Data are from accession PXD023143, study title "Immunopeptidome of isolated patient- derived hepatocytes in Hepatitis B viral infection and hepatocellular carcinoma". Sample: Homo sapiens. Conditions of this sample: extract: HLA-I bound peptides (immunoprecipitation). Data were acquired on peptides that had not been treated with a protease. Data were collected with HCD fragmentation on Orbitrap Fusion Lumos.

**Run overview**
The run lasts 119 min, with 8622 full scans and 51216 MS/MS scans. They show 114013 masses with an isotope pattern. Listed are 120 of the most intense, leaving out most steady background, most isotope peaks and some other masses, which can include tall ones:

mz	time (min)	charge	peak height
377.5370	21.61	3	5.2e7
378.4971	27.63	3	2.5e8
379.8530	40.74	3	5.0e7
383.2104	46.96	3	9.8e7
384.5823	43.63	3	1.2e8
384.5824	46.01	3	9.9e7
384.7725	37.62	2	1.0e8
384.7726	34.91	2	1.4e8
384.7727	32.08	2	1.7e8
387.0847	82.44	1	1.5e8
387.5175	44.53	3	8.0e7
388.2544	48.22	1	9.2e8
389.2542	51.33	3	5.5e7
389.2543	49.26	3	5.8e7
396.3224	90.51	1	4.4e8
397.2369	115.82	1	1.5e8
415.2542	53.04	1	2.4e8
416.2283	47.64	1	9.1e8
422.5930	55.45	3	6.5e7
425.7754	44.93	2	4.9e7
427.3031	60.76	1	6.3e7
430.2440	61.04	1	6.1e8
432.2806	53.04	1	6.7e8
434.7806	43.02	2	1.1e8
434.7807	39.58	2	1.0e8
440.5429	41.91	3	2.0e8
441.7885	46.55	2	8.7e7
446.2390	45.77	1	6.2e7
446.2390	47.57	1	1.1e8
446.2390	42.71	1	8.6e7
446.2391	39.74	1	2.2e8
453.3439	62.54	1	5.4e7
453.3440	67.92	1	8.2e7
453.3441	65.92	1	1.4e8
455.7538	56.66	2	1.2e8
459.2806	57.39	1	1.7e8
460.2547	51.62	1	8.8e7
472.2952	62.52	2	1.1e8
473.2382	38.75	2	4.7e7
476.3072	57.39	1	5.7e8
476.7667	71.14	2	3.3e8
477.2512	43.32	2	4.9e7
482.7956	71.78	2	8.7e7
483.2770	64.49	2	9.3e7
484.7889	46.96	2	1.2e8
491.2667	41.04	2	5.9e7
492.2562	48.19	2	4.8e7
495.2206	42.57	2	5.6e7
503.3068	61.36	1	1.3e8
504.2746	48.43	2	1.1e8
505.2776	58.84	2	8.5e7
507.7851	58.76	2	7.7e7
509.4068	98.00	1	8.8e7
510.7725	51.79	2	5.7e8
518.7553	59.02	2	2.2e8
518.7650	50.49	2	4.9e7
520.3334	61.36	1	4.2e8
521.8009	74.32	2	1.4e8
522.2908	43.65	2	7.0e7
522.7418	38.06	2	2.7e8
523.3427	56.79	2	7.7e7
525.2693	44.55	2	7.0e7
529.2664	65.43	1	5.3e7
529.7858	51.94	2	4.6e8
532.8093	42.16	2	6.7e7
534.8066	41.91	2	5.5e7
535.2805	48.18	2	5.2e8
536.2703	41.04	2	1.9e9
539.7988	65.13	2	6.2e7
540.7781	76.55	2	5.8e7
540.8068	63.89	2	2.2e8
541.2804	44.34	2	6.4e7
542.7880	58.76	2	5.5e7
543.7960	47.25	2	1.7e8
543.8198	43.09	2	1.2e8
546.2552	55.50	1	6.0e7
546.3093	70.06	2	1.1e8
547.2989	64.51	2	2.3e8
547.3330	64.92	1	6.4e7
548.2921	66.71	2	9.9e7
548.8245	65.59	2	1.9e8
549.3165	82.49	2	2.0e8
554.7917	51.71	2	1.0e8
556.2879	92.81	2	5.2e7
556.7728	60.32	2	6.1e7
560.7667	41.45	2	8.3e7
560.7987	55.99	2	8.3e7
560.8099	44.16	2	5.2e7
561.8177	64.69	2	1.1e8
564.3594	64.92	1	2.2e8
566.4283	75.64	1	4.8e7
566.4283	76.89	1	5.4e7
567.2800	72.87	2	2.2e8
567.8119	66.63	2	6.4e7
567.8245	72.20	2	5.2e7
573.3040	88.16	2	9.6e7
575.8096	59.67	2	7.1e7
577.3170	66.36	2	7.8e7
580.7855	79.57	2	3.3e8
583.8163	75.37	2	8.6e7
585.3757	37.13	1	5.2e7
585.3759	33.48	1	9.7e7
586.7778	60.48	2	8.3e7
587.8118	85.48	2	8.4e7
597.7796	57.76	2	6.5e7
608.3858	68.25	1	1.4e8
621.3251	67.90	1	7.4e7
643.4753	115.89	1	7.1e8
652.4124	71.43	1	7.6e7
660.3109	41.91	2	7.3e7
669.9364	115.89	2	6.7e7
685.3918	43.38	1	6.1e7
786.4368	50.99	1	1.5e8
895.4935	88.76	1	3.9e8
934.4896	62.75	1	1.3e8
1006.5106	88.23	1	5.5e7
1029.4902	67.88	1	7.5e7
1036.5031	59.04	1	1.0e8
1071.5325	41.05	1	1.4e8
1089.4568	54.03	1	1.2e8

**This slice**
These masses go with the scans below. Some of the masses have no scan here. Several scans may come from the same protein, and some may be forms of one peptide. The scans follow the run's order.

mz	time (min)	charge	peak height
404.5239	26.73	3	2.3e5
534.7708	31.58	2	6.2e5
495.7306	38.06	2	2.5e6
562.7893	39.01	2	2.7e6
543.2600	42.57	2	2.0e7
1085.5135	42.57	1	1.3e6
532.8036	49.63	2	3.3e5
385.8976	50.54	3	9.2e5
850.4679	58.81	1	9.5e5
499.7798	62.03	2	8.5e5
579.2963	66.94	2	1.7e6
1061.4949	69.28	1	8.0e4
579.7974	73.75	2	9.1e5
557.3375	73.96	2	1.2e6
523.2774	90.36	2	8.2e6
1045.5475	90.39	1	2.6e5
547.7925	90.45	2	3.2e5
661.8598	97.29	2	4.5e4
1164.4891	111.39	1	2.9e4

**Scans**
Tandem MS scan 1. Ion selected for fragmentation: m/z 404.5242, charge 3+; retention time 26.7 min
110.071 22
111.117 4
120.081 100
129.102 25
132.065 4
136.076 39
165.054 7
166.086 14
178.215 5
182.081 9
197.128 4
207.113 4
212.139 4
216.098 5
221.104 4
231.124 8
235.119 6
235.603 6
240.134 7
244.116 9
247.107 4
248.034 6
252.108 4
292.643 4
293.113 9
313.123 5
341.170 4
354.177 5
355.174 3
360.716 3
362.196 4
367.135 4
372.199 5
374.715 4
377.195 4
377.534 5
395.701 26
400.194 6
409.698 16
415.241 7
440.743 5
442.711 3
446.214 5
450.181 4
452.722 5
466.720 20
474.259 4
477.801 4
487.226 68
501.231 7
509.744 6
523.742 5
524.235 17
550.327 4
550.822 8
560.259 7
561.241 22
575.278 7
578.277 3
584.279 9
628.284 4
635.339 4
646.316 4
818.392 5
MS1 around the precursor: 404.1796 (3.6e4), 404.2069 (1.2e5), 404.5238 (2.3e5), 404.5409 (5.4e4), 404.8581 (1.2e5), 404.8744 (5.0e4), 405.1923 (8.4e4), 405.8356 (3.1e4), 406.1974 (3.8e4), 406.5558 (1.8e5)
Ion assignments: 166.086 -> y1 +F, 628.284 -> y5, 216.098 -> b2 +SQ, 372.199 -> b3 +R, 487.226 -> b4 +D, 244.116 -> b4^2, 584.279 -> b5 +P, 292.643 -> b5^2, 341.170 -> b6^2 +P, 818.392 -> b7 +H, 409.698 -> b7^2, 466.720 -> b8^2 +N, 523.742 -> b9^2 +N, 355.174 -> b3-NH3, 235.603 -> b4-NH3^2, 235.119 -> internal-PH, 252.108 -> internal-HN, 400.194 -> internal-QRD, 446.214 -> internal-PPHN, 560.259 -> internal-PPHNN, 110.071 -> imm. H, 120.081 -> imm. F
Candidates:
  SQRDPPHNNF (99%)
Protein: SUMO-activating enzyme subunit 1 (SAE1, Q9UBE0)

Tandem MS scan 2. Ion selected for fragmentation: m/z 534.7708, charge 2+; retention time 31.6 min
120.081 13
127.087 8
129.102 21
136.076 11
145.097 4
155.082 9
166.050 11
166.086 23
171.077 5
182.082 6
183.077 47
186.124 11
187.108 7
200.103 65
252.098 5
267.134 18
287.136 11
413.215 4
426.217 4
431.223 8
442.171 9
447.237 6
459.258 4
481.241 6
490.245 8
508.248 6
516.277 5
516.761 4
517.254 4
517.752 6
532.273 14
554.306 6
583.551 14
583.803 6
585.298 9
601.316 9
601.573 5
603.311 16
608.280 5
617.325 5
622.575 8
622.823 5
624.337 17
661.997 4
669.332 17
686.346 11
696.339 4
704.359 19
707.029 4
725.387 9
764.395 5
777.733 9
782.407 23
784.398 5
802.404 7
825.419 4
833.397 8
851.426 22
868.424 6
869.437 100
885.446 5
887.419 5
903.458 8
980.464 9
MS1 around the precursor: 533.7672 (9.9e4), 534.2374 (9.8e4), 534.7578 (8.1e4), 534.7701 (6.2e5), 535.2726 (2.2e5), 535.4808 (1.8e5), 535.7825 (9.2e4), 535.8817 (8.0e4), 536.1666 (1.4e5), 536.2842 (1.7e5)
Ion assignments: 166.086 -> y1 +F, 267.134 -> y2 +T, 624.337 -> y6, 725.387 -> y7 +T, 782.407 -> y8 +G, 869.437 -> y9 +S, 200.103 -> b2 +AQ, 287.136 -> b3 +S, 802.404 -> b9, 903.458 -> b10 +T, 764.395 -> y8-H2O, 851.426 -> y9-H2O, 426.217 -> y9-H2O^2, 980.464 -> y10-NH3, 490.245 -> y10-H2O^2, 183.077 -> b2-NH3, 784.398 -> b9-H2O, 885.446 -> b10-H2O, 186.124 -> internal-GK, 120.081 -> imm. F
Candidates:
  AQSGTGKTATF (99%)
Protein: Eukaryotic initiation factor 4A-I (EIF4A1, P60842) (or a close relative)

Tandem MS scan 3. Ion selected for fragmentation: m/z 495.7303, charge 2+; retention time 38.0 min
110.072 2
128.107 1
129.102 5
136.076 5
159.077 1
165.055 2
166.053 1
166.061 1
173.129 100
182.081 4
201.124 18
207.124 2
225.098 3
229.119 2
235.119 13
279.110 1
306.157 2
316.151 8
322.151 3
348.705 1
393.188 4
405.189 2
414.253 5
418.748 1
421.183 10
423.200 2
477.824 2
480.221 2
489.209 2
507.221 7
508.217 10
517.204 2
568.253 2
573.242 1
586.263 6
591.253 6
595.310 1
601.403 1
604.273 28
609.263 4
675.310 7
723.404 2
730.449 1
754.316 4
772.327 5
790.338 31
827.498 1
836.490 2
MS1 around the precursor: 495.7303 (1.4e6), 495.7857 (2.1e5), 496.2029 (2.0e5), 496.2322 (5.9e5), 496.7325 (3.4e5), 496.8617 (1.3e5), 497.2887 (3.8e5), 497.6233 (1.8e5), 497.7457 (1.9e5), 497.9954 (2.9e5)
Ion assignments: 182.081 -> y1 +Y, 507.221 -> y4 +HST, 604.273 -> y5 +P, 675.310 -> y6 +A, 790.338 -> y7 +D, 201.124 -> b2 +SL, 316.151 -> b3 +D, 489.209 -> y4-H2O, 586.263 -> y5-H2O, 772.327 -> y7-H2O, 173.129 -> a2, 207.124 -> internal-PH-CO, 225.098 -> internal-HS, 229.119 -> internal-LD, 235.119 -> internal-PH, 306.157 -> internal-APH, 322.151 -> internal-PHS, 393.188 -> internal-APHS, 421.183 -> internal-DAPH, 423.200 -> internal-PHST, 110.072 -> imm. H, 136.076 -> imm. Y
Candidates:
  SLDAPHSTY (99%)
Protein: Syntaxin-binding protein 2 (STXBP2, Q15833)

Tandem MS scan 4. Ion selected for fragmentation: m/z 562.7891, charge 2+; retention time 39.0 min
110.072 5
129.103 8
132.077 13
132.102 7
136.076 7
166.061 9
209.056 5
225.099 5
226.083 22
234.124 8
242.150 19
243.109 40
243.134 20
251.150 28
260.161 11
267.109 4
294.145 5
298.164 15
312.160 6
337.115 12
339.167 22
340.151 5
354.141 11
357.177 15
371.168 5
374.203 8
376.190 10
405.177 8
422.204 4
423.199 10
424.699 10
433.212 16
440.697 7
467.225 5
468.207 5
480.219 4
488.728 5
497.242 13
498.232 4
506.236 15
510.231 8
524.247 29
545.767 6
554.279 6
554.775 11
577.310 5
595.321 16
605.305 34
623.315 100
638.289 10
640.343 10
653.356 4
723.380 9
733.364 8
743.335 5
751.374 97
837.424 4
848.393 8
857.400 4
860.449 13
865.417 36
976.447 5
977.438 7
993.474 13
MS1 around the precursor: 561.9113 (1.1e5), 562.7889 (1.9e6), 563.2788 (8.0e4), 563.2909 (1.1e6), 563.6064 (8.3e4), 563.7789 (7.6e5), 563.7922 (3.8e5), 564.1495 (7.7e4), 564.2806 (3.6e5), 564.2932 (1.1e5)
Ion assignments: 132.102 -> y1 +L, 260.161 -> y2 +Q, 374.203 -> y3 +N, 251.150 -> b2 +IH, 423.199 -> b4 +GD, 524.247 -> b5 +T, 623.315 -> b6 +V, 312.160 -> b6^2, 751.374 -> b7 +Q, 376.190 -> b7^2, 865.417 -> b8 +N, 433.212 -> b8^2, 993.474 -> b9 +Q, 497.242 -> b9^2, 242.150 -> y2-H2O, 243.134 -> y2-NH3, 357.177 -> y3-NH3, 857.400 -> y8-NH3, 506.236 -> b5-H2O, 605.305 -> b6-H2O, 733.364 -> b7-H2O, 848.393 -> b8-NH3, 424.699 -> b8-NH3^2, 976.447 -> b9-NH3, 488.728 -> b9-NH3^2, 595.321 -> a6, 723.380 -> a7, 837.424 -> a8, 554.279 -> parent-NH3^2, 243.109 -> internal-QN, 371.168 -> internal-QNQ, 110.072 -> imm. H
Candidates:
  IHGDTVQNQL (99%)
Protein: VPS35 endosomal protein-sorting factor-like (VPS35L, Q7Z3J2)

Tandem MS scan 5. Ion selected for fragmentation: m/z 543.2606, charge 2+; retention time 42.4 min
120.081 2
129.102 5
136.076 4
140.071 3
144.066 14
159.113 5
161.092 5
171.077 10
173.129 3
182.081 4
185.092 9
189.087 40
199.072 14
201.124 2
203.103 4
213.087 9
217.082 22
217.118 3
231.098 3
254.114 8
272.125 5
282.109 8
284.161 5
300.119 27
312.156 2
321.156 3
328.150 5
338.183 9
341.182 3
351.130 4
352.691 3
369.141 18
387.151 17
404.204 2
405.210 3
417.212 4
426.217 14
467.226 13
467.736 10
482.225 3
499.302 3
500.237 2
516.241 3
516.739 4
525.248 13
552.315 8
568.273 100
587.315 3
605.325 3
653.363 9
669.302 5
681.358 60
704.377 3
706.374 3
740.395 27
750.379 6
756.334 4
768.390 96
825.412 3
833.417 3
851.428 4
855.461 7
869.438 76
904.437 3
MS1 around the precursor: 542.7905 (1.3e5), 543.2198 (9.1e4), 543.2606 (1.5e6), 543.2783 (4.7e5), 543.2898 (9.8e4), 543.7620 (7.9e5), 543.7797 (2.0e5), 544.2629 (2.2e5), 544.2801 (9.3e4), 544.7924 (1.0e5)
Ion assignments: 182.081 -> y1 +Y, 552.315 -> y4 +TRL, 681.358 -> y5 +E, 341.182 -> y5^2, 768.390 -> y6 +S, 189.087 -> b2 +TS, 904.437 -> b8, 750.379 -> y6-H2O, 171.077 -> b2-H2O, 300.119 -> b3-H2O, 387.151 -> b4-H2O, 161.092 -> a2, 136.076 -> imm. Y
Candidates:
  TSESETRLY (95%)
  TSESETLRY (5%)
Protein: Pleckstrin homology domain-containing family H member 2 (PLEKHH2, Q8IVE3)

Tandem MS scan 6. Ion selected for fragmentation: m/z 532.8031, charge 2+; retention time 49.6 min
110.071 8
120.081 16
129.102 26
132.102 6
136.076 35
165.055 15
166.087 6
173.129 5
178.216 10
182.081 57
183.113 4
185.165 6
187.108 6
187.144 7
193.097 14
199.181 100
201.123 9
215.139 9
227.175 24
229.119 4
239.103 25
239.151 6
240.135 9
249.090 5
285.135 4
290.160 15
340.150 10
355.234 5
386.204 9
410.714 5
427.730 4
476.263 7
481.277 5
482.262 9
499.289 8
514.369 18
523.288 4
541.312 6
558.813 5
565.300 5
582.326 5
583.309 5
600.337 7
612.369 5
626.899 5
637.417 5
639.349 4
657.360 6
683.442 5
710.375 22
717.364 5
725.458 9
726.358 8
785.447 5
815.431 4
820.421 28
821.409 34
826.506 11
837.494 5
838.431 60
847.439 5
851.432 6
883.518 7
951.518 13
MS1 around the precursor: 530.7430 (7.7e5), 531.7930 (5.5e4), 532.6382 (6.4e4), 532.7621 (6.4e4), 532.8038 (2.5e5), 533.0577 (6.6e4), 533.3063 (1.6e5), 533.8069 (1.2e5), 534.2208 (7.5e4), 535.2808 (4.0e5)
Ion assignments: 182.081 -> y1 +Y, 239.103 -> y2 +G, 340.150 -> y3 +T, 710.375 -> y6 +KEL, 838.431 -> y7 +Q, 951.518 -> y8 +I, 476.263 -> y8^2, 227.175 -> b2 +LI, 355.234 -> b3 +Q, 612.369 -> b5 +KE, 725.458 -> b6 +L, 826.506 -> b7 +T, 883.518 -> b8 +G, 820.421 -> y7-H2O, 821.409 -> y7-NH3, 410.714 -> y7-H2O^2, 199.181 -> a2, 187.144 -> internal-LT-CO, 215.139 -> internal-LT, 386.204 -> internal-QKE, 499.289 -> internal-IQKE, 136.076 -> imm. Y
Candidates:
  LIQKELTGY (99%)
Protein: 2',5'-phosphodiesterase 12 (PDE12, Q6L8Q7)

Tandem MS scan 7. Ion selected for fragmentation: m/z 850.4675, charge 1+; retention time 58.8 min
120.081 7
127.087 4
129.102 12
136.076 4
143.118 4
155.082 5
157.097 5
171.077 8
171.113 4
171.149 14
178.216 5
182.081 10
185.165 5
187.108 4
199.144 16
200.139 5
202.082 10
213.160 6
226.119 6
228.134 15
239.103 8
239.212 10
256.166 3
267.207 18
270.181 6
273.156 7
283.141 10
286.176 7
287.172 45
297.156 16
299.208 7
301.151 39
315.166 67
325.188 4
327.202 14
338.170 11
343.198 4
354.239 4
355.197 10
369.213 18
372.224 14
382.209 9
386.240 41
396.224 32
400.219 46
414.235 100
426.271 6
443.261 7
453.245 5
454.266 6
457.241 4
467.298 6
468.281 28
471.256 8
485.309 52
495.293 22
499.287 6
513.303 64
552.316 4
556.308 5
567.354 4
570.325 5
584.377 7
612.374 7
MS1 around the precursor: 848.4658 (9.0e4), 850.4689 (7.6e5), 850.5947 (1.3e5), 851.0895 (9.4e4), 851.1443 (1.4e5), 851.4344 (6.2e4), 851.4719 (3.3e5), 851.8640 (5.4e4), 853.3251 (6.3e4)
Ion assignments: 182.081 -> y1 +Y, 239.103 -> y2 +G, 338.170 -> y3 +V, 199.144 -> b2 +VV, 286.176 -> b3 +S, 343.198 -> b4 +G, 400.219 -> b5 +G, 513.303 -> b6 +I, 612.374 -> b7 +V, 325.188 -> b4-H2O, 382.209 -> b5-H2O, 495.293 -> b6-H2O, 171.149 -> a2, 372.224 -> a5, 485.309 -> a6, 584.377 -> a7, 202.082 -> internal-SGG, 228.134 -> internal-GGI, 270.181 -> internal-GIV, 301.151 -> internal-VSGG, 315.166 -> internal-SGGI, 327.202 -> internal-GGIV, 136.076 -> imm. Y
Candidates:
  VVSGGIVGY (99%)
Protein: Transmembrane protein 14B (TMEM14B, Q9NUH8) (or a close relative)

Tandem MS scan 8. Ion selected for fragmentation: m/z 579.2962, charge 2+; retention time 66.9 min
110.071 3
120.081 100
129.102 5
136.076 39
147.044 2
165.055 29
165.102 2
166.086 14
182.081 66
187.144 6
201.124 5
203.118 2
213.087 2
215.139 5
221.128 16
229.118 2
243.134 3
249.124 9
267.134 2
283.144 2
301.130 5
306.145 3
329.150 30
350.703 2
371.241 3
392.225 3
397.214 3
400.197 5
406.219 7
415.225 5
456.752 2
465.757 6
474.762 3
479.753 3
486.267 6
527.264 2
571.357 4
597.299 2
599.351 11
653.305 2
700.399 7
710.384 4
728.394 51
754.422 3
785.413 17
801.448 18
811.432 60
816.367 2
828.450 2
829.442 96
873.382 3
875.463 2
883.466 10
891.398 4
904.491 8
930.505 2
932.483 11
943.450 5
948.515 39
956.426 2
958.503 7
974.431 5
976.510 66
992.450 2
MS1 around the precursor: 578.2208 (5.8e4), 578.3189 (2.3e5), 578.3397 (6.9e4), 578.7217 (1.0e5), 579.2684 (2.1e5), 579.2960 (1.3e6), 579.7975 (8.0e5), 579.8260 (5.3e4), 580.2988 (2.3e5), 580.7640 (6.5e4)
Ion assignments: 182.081 -> y1 +Y, 329.150 -> y2 +F, 943.450 -> y7, 215.139 -> b2 +TL, 371.241 -> b3 +R, 486.267 -> b4 +D, 599.351 -> b5 +I, 728.394 -> b6 +E, 829.442 -> b7 +T, 415.225 -> b7^2, 976.510 -> b8 +F, 710.384 -> b6-H2O, 811.432 -> b7-H2O, 406.219 -> b7-H2O^2, 958.503 -> b8-H2O, 479.753 -> b8-H2O^2, 187.144 -> a2, 571.357 -> a5, 700.399 -> a6, 801.448 -> a7, 948.515 -> a8, 201.124 -> internal-DI-CO, 221.128 -> internal-TF-CO, 229.118 -> internal-DI, 243.134 -> internal-IE, 249.124 -> internal-TF, 120.081 -> imm. F, 136.076 -> imm. Y
Candidates:
  TLRDIETFY (99%)
Protein: Eukaryotic initiation factor 4A-I (EIF4A1, P60842)

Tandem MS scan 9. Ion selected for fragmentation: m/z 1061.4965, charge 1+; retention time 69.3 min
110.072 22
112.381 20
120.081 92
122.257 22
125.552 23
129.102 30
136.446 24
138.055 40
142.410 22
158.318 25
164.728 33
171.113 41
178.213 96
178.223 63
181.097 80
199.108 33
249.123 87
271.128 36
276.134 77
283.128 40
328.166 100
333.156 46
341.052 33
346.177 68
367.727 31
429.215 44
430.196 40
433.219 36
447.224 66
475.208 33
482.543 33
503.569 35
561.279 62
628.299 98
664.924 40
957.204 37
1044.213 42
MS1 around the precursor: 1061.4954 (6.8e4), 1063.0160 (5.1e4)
Ion assignments: 283.128 -> y2 +TY, 430.196 -> y3 +F, 628.299 -> y5 +PT, 276.134 -> b2 +FQ, 333.156 -> b3 +G, 328.166 -> internal-PTF-H2O, 346.177 -> internal-PTF, 447.224 -> internal-TPTF, 120.081 -> imm. F
Candidates:
  FQGTPTFTY (99%)
Protein: Syntaxin-binding protein 2 (STXBP2, Q15833)

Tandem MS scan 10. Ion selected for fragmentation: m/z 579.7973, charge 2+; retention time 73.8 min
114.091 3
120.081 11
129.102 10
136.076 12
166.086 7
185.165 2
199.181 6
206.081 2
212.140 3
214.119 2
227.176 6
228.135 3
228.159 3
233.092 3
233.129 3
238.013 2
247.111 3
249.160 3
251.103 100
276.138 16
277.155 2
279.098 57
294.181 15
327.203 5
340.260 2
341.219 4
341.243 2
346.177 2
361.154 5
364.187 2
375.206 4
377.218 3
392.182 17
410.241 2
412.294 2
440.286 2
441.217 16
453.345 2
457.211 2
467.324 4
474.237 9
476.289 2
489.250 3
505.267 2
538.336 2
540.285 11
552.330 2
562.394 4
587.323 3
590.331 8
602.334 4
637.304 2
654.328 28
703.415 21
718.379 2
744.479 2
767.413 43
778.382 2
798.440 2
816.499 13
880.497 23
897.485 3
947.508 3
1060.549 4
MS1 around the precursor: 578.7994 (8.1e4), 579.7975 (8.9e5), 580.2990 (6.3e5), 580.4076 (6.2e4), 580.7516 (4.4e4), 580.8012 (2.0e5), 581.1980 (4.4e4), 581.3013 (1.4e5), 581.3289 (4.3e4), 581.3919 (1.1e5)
Ion assignments: 166.086 -> y1 +F, 294.181 -> y2 +K, 441.217 -> y3 +M[Oxidation], 540.285 -> y4 +V, 654.328 -> y5 +N, 767.413 -> y6 +L, 880.497 -> y7 +I, 279.098 -> b2 +DY, 392.182 -> b3 +I, 505.267 -> b4 +L, 718.379 -> b6 +NV, 277.155 -> y2-NH3, 377.218 -> y3-CH4SO, 476.289 -> y4-CH4SO, 590.331 -> y5-CH4SO, 637.304 -> y5-NH3, 703.415 -> y6-CH4SO, 816.499 -> y7-CH4SO, 251.103 -> a2, 364.187 -> a3, 199.181 -> internal-IL-CO, 214.119 -> internal-NV, 227.176 -> internal-IL, 228.135 -> internal-LN, 247.111 -> internal-VM[Oxidation], 276.138 -> internal-M[Oxidation]K, 327.203 -> internal-LNV, 341.219 -> internal-ILN, 361.154 -> internal-NVM[Oxidation], 375.206 -> internal-VM[Oxidation]K, 440.286 -> internal-ILNV, 474.237 -> internal-LNVM[Oxidation], 489.250 -> internal-NVM[Oxidation]K, 120.081 -> imm. F, 136.076 -> imm. Y
Candidates:
  DYILNVM[Oxidation]KF (99%)
Protein: E3 ubiquitin-protein ligase HUWE1 (HUWE1, Q7Z6Z7)

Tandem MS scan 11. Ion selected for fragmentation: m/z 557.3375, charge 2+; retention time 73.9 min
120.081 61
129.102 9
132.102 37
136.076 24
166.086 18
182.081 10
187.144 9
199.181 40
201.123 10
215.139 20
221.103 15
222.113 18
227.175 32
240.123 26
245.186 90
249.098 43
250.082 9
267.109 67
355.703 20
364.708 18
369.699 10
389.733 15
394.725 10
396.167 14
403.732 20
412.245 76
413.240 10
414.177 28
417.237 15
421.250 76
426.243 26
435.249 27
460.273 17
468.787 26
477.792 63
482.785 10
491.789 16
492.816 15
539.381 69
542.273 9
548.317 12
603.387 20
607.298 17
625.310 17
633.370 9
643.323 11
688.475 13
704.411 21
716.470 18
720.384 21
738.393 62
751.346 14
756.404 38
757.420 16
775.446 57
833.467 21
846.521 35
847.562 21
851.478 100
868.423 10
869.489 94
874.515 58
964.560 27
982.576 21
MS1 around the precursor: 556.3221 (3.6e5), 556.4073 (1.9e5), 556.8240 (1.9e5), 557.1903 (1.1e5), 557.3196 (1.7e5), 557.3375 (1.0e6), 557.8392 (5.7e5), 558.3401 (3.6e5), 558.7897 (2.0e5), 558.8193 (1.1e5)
Ion assignments: 132.102 -> y1 +L, 245.186 -> y2 +L, 847.562 -> y7, 492.816 -> y8^2 +H, 267.109 -> b2 +EH, 414.177 -> b3 +F, 542.273 -> b4 +K, 643.323 -> b5 +T, 756.404 -> b6 +I, 869.489 -> b7 +L, 435.249 -> b7^2, 982.576 -> b8 +L, 491.789 -> b8^2, 227.175 -> y2-H2O, 249.098 -> b2-H2O, 396.167 -> b3-H2O, 625.310 -> b5-H2O, 738.393 -> b6-H2O, 369.699 -> b6-H2O^2, 851.478 -> b7-H2O, 426.243 -> b7-H2O^2, 964.560 -> b8-H2O, 482.785 -> b8-H2O^2, 187.144 -> internal-TI-CO, 215.139 -> internal-TI, 120.081 -> imm. F
Candidates:
  EHFKTILLL (99%)
Protein: CLIP-associating protein 1 (CLASP1, Q7Z460) (or a close relative)

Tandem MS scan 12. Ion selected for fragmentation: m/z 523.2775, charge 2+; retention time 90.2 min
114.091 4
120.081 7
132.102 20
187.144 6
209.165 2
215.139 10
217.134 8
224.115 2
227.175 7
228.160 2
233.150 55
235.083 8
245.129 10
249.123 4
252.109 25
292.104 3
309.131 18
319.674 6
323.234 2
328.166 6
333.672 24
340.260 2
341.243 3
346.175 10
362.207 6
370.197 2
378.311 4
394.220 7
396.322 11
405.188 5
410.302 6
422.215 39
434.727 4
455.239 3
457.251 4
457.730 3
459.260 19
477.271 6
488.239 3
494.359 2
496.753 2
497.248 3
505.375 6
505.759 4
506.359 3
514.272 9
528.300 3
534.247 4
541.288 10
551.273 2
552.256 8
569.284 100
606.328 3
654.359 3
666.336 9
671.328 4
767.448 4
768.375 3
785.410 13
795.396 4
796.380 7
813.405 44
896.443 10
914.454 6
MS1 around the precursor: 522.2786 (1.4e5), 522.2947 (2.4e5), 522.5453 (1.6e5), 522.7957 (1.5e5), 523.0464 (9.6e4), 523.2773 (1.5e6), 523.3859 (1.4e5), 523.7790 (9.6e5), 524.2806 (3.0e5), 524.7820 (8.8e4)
Ion assignments: 132.102 -> y1 +L, 233.150 -> y2 +T, 477.271 -> y4 +PF, 252.109 -> b2 +NH, 309.131 -> b3 +G, 422.215 -> b4 +I, 569.284 -> b5 +F, 666.336 -> b6 +P, 333.672 -> b6^2, 813.405 -> b7 +F, 914.454 -> b8 +T, 457.730 -> b8^2, 114.091 -> y1-H2O, 215.139 -> y2-H2O, 362.207 -> y3-H2O, 459.260 -> y4-H2O, 606.328 -> y5-H2O, 457.251 -> y8-H2O^2, 235.083 -> b2-NH3, 292.104 -> b3-NH3, 405.188 -> b4-NH3, 551.273 -> b5-H2O, 552.256 -> b5-NH3, 795.396 -> b7-H2O, 796.380 -> b7-NH3, 896.443 -> b8-H2O, 224.115 -> a2, 394.220 -> a4, 541.288 -> a5, 785.410 -> a7, 514.272 -> parent-H2O^2, 217.134 -> internal-FP-CO, 245.129 -> internal-FP, 249.123 -> internal-FT, 328.166 -> internal-PFT-H2O, 346.175 -> internal-PFT, 455.239 -> internal-HGIF, 120.081 -> imm. F
Candidates:
  NHGIFPFTL (99%)
Protein: Oncoprotein-induced transcript 3 protein (OIT3, Q8WWZ8)

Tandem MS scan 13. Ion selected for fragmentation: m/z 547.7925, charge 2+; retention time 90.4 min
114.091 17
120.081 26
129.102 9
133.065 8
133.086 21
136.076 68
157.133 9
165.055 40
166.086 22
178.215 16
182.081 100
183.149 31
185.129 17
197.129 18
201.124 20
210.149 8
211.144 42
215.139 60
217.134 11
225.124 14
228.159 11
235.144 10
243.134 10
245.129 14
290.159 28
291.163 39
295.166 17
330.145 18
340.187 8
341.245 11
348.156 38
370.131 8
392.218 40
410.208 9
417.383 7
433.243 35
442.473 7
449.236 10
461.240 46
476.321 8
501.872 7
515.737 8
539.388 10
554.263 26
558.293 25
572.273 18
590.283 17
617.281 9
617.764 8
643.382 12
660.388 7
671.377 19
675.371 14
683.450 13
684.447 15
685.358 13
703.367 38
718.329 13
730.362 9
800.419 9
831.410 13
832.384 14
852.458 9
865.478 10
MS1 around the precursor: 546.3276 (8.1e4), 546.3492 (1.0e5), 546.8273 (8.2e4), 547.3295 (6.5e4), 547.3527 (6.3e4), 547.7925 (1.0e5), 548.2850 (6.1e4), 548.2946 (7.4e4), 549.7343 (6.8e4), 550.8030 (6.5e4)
Ion assignments: 182.081 -> y1 +Y, 295.166 -> y2 +L, 392.218 -> y3 +P, 852.458 -> y7, 243.134 -> b2 +EL, 340.187 -> b3 +P, 590.283 -> b5 +SY, 703.367 -> b6 +L, 800.419 -> b7 +P, 225.124 -> b2-H2O, 572.273 -> b5-H2O, 685.358 -> b6-H2O, 215.139 -> a2, 675.371 -> a6, 330.145 -> internal-PSY-H2O, 348.156 -> internal-PSY, 461.240 -> internal-LPSY, 558.293 -> internal-PSYLP, 671.377 -> internal-PSYLPL, 136.076 -> imm. Y
Candidates:
  ELPSYLPLY (99%)
Protein: VPS35 endosomal protein-sorting factor-like (VPS35L, Q7Z3J2)

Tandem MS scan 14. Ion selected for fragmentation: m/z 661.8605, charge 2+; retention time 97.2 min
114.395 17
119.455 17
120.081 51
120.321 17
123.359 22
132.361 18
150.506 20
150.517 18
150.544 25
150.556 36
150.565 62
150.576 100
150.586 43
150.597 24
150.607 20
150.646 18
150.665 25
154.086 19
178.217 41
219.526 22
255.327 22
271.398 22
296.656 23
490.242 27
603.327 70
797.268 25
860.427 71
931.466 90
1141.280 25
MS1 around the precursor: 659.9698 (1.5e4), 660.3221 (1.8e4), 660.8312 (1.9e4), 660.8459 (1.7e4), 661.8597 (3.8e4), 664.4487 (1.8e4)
Ion assignments: 490.242 -> b4, 603.327 -> b5 +I, 860.427 -> b7 +QE, 931.466 -> b8 +A, 120.081 -> imm. F
Candidates:
  [Gln->pyro-Glu]-QHQLIQEALIF (90%)
Protein: Alpha-actinin-4 (ACTN4, O43707)

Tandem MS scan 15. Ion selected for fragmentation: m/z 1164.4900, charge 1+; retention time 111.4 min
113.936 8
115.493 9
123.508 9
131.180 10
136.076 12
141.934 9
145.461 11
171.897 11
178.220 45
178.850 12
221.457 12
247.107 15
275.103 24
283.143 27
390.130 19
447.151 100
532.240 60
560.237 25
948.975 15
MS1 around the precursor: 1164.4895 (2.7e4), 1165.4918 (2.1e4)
Ion assignments: 275.103 -> b2 +[Gln->pyro-Glu]-QY, 390.130 -> b3 +D, 447.151 -> b4 +G, 560.237 -> b5 +I, 247.107 -> a2, 532.240 -> a5, 136.076 -> imm. Y
Candidates:
  [Gln->pyro-Glu]-QYDGIFYEF (98%)
Protein: Protein NipSnap homolog 3A (NIPSNAP3A, Q9UFN0)

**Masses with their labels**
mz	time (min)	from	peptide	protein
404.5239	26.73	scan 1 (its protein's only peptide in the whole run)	SQRDPPHNNF	SAE1 (rests on one peptide)
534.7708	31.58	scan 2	AQSGTGKTATF	EIF4A1 (or a close relative)
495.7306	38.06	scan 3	SLDAPHSTY	STXBP2
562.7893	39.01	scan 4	IHGDTVQNQL	VPS35L
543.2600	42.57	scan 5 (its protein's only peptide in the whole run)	TSESETRLY	PLEKHH2 (rests on one peptide)
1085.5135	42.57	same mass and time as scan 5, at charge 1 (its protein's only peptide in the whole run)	TSESETRLY	PLEKHH2 (rests on one peptide)
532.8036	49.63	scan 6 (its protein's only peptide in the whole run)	LIQKELTGY	PDE12 (rests on one peptide)
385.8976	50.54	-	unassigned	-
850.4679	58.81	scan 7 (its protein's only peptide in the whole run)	VVSGGIVGY	TMEM14B (or a close relative) (rests on one peptide)
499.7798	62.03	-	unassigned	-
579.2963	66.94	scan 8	TLRDIETFY	EIF4A1
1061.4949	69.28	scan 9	FQGTPTFTY	STXBP2
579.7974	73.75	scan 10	DYILNVM[Oxidation]KF	HUWE1
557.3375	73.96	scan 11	EHFKTILLL	CLASP1 (or a close relative)
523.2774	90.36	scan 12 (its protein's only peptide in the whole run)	NHGIFPFTL	OIT3 (rests on one peptide)
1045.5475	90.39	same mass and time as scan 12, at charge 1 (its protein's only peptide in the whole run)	NHGIFPFTL	OIT3 (rests on one peptide)
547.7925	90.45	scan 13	ELPSYLPLY	VPS35L
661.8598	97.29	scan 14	[Gln->pyro-Glu]-QHQLIQEALIF	ACTN4
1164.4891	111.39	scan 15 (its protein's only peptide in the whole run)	[Gln->pyro-Glu]-QYDGIFYEF	NIPSNAP3A (rests on one peptide)

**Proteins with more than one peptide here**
- Scans 2 and 8: 2 peptides of Eukaryotic initiation factor 4A-I (EIF4A1, P60842). These scans cover residues 76-86 and 383-391 of its 406 residues. 1 of the peptides could also come from a close relative.
- Scans 3 and 9: 2 peptides of Syntaxin-binding protein 2 (STXBP2, Q15833). These scans cover residues 91-99 and 146-154 of its 593 residues.
- Scans 4 and 13: 2 peptides of VPS35 endosomal protein-sorting factor-like (VPS35L, Q7Z3J2). These scans cover residues 368-377 and 383-391 of its 963 residues.